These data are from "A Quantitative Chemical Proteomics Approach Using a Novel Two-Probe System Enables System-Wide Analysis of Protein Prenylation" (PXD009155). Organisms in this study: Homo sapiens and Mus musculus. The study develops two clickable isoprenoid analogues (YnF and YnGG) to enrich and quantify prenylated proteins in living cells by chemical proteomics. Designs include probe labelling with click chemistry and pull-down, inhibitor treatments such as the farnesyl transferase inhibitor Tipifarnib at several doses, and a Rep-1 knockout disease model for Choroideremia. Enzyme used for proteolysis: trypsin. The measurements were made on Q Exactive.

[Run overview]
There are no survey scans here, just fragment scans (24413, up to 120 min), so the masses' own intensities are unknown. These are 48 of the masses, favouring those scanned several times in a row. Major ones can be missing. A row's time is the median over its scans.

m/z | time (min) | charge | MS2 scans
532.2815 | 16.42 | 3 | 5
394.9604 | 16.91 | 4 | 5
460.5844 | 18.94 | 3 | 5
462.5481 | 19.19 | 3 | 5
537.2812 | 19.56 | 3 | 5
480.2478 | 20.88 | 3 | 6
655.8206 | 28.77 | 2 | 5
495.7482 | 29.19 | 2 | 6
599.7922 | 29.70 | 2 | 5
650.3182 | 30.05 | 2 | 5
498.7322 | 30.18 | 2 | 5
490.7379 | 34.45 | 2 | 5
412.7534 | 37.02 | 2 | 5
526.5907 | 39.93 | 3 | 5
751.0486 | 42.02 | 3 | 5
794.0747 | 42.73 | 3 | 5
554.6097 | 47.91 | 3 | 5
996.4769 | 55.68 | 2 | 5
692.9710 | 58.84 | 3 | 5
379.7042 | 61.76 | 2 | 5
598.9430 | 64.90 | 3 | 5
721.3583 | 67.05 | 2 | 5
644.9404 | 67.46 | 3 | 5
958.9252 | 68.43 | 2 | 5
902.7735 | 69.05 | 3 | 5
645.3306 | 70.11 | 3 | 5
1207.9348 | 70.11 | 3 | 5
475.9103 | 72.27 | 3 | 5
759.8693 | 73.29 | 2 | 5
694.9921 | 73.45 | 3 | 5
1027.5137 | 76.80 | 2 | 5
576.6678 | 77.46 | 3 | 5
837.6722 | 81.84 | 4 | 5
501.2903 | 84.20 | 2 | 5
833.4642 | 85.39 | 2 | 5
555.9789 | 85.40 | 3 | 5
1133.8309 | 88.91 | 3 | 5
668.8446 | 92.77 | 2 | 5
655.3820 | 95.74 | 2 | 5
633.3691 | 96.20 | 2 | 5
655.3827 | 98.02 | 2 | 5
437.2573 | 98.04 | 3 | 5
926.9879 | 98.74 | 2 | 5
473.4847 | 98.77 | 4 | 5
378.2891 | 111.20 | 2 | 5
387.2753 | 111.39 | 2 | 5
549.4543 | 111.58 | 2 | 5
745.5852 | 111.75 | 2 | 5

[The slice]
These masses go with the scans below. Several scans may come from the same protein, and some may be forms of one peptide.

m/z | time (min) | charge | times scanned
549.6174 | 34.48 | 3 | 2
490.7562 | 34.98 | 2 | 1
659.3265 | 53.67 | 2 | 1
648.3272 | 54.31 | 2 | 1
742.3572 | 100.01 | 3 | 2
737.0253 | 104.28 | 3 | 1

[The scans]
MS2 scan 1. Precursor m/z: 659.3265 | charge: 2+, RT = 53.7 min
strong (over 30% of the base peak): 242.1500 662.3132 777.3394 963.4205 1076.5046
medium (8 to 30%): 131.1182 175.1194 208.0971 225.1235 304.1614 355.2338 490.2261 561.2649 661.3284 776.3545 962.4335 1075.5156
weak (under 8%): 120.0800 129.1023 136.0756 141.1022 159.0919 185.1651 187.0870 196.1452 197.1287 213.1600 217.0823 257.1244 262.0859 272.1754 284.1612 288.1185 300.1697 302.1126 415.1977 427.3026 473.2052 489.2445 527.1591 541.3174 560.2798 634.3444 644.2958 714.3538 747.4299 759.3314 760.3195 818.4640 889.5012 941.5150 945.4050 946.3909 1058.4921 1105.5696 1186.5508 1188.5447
Annotated peaks:
m/z 159.0919: imm W
m/z 175.1194: y1+
m/z 217.0823: internal DT
m/z 225.1235: b2-NH3+
m/z 242.1500: b2+
m/z 272.1754: internal IW-CO
m/z 288.1185: internal DTA
m/z 300.1697: internal IW
m/z 302.1126: internal WD
m/z 304.1614: y2+
m/z 355.2338: b3+
m/z 415.1977: y3-H2O+
m/z 473.2052: y4-NH3+
m/z 490.2261: y4+
m/z 541.3174: b4+
m/z 561.2649: y5+
m/z 644.2958: y6-H2O+
m/z 662.3132: y6+
m/z 759.3314: y7-H2O+
m/z 760.3195: y7-NH3+
m/z 777.3394: y7+
m/z 945.4050: y8-H2O+
m/z 946.3909: y8-NH3+
m/z 963.4205: y8+
m/z 1058.4921: y9-H2O+
m/z 1076.5046: y9+
m/z 1186.5508: y10-H2O+
Top hit: LQIWDTAGEER
Est. probability: 0.99
Source protein: small monomeric GTPase (Rab1a, Q3UB66, Mus musculus)

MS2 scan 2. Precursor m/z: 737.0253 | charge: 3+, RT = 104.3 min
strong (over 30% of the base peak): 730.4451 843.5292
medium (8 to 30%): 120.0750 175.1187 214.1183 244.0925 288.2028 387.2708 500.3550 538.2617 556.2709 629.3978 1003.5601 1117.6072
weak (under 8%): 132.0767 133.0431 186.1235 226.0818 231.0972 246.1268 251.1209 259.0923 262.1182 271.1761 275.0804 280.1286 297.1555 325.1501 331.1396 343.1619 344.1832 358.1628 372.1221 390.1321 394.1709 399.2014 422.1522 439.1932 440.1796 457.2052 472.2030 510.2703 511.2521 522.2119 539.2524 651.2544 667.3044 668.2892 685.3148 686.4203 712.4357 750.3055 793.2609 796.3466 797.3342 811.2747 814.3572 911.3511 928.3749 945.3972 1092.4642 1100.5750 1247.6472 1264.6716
Annotated peaks:
m/z 133.0431: imm C(cam)
m/z 175.1187: y1+
m/z 186.1235: internal NV-CO
m/z 214.1183: internal NV
m/z 226.0818: b2-H2O+
m/z 231.0972: internal TE
m/z 244.0925: b2+
m/z 259.0923: internal EE
m/z 262.1182: internal FN
m/z 271.1761: y2-NH3+
m/z 275.0804: internal NC(cam)
m/z 288.2028: y2+
m/z 325.1501: b3-H2O+
m/z 343.1619: b3+
m/z 344.1832: internal ITE
m/z 358.1628: internal VEE
m/z 372.1221: internal EEM-H2O
m/z 387.2708: y3+
m/z 390.1321: internal EEM
m/z 422.1522: internal FNC(cam)
m/z 439.1932: b4-H2O+
m/z 440.1796: b4-NH3+
m/z 457.2052: b4+
m/z 472.2030: internal NVEE
m/z 500.3550: y4+
m/z 538.2617: b5-H2O+
m/z 556.2709: b5+
m/z 629.3978: y5+
m/z 667.3044: b6-H2O+
m/z 668.2892: b6-NH3+
m/z 685.3148: b6+
m/z 712.4357: y6-H2O+
m/z 730.4451: y6+
m/z 796.3466: b7-H2O+
m/z 797.3342: b7-NH3+
m/z 814.3572: b7+
m/z 843.5292: y7+
m/z 928.3749: b8-NH3+
m/z 945.3972: b8+
m/z 1003.5601: y8+
m/z 1092.4642: b9+
m/z 1100.5750: y9-NH3+
m/z 1117.6072: y9+
m/z 1247.6472: y10-NH3+
m/z 1264.6716: y10+
Top hit: ENVNVEEMFNC(cam)ITELVLR
Est. probability: 0.99
Source protein: Ras-related protein Rab-35 (RAB35, Q15286)

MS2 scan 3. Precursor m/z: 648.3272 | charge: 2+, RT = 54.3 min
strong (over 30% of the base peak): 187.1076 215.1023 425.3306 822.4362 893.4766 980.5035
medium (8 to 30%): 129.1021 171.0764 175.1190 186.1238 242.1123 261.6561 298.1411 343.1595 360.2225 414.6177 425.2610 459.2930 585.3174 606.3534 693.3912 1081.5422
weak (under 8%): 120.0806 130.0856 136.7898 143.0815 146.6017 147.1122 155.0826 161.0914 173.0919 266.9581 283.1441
Annotated peaks:
m/z 120.0806: imm F
m/z 129.1021: y1-H2O+
m/z 130.0856: y1-NH3+
m/z 147.1122: y1+
m/z 187.1076: a2+
m/z 215.1023: b2+
m/z 298.1411: b3-H2O+
m/z 360.2225: y3+
m/z 459.2930: y4+
m/z 606.3534: y5+
m/z 693.3912: y6+
m/z 822.4362: y7+
m/z 893.4766: y8+
m/z 980.5035: y9+
m/z 1081.5422: y10+
Top hit: DVTSAESFVNVK
Est. probability: 0.99
Source protein: Ras-related protein Rab-35 (RAB35, Q15286)

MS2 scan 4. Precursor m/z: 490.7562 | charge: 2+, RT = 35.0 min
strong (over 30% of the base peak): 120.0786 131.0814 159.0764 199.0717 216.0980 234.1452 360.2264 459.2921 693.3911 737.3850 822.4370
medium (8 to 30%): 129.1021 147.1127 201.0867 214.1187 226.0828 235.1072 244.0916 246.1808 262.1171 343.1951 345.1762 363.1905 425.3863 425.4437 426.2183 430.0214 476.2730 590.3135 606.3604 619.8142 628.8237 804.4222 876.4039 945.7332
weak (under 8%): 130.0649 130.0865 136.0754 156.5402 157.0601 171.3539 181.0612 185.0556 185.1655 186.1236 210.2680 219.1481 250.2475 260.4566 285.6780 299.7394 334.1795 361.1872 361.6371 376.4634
Relative to scan 3, the neutral mass is about 315.14 Da lighter. Recurring here: scan 3's y1+, y3+, y4+, y5+, y6+ and y7+.
Annotated peaks:
m/z 120.0786: imm F
m/z 129.1021: y1-H2O+
m/z 130.0865: y1-NH3+
m/z 131.0814: a2+
m/z 147.1127: y1+
m/z 159.0764: b2+
m/z 186.1236: internal VN-CO
m/z 201.0867: internal AE
m/z 214.1187: internal VN
m/z 235.1072: internal SF
m/z 246.1808: y2+
m/z 343.1951: y3-NH3+
m/z 360.2264: y3+
m/z 361.1872: internal FVN
m/z 459.2921: y4+
m/z 606.3604: y5+
m/z 693.3911: y6+
m/z 804.4222: y7-H2O+
m/z 822.4370: y7+
Top hit: SAESFVNVK
Est. probability: 0.99
Source protein: Ras-related protein Rab-35 (RAB35, Q15286)

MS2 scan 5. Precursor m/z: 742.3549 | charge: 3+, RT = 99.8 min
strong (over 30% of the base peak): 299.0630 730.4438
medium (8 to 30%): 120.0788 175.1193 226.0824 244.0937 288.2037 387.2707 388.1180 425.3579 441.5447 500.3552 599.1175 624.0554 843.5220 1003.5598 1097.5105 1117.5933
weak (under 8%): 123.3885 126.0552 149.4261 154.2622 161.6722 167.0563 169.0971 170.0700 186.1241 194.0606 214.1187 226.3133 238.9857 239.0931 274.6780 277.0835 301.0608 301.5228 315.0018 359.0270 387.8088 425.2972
Against scan 2, the neutral mass is about 15.99 Da heavier. The peaks in common include scan 2's y1+, y2+, y3+, y4+, y6+, y7+, y8+ and y9+.
Annotated peaks:
m/z 120.0788: imm F
m/z 175.1193: y1+
m/z 186.1241: internal NV-CO
m/z 214.1187: internal NV
m/z 226.0824: b2-H2O+
m/z 244.0937: b2+
m/z 277.0835: internal EM(ox)
m/z 288.2037: y2+
m/z 387.2707: y3+
m/z 500.3552: y4+
m/z 730.4438: y6+
m/z 843.5220: y7+
m/z 1003.5598: y8+
m/z 1117.5933: y9+
Top hit: ENVNVEEM(ox)FNC(cam)ITELVLR
Est. probability: 0.99
Source protein: Ras-related protein Rab-35 (RAB35, Q15286)

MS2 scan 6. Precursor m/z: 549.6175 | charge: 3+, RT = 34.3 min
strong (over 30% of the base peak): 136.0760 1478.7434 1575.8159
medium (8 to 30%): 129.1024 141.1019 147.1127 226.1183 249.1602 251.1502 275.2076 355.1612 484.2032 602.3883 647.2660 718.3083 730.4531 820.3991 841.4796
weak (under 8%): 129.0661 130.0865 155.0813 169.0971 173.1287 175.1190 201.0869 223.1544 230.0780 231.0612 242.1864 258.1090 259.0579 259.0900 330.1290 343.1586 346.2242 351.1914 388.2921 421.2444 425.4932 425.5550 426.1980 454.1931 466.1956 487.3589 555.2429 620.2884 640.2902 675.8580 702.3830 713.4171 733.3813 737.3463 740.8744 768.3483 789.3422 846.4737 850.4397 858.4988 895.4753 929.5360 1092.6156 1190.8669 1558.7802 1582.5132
Annotated peaks:
m/z 129.0661: internal GA
m/z 129.1024: y1-H2O+
m/z 130.0865: y1-NH3+
m/z 136.0760: imm Y
m/z 141.1019: a2+
m/z 147.1127: y1+
m/z 155.0813: internal PG
m/z 169.0971: b2+
m/z 201.0869: internal AE
m/z 226.1183: b3+
m/z 242.1864: internal LK
m/z 258.1090: internal GAE
m/z 259.0900: internal EE
m/z 275.2076: y2+
m/z 330.1290: internal AEE
m/z 343.1586: internal QDV
m/z 355.1612: internal PGAE
m/z 388.2921: y3+
m/z 421.2444: y7-NH3++
m/z 426.1980: b5+
m/z 484.2032: internal PGAEE
m/z 487.3589: y4+
m/z 555.2429: b6+
m/z 602.3883: y5+
m/z 647.2660: internal PGAEEY
m/z 675.8580: y11++
m/z 713.4171: y6-NH3+
m/z 718.3083: b7+
m/z 730.4531: y6+
m/z 789.3422: b8+
m/z 841.4796: y7-NH3+
m/z 858.4988: y7+
m/z 929.5360: y8+
m/z 1092.6156: y9+
m/z 1478.7434: y13+
m/z 1558.7802: y14-NH3+
m/z 1575.8159: y14+
Top hit: APGAEEYAQQDVLKK
Est. probability: 0.99
Source protein: 2',3'-cyclic-nucleotide 3'-phosphodiesterase (CNP, P09543)

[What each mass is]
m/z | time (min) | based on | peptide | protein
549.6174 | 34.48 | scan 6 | APGAEEYAQQDVLKK | CNP
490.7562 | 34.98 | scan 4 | SAESFVNVK | RAB35
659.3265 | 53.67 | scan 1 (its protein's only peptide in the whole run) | LQIWDTAGEER | Rab1a (rests on one peptide)
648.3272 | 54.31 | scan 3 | DVTSAESFVNVK | RAB35
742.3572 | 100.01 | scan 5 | ENVNVEEM(ox)FNC(cam)ITELVLR | RAB35
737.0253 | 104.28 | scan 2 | ENVNVEEMFNC(cam)ITELVLR | RAB35

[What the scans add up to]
- Scans 2, 3, 4 and 5: 3 peptides of Ras-related protein Rab-35 (RAB35, Q15286). These scans cover residues 89-100 and 153-170 of its 201 residues.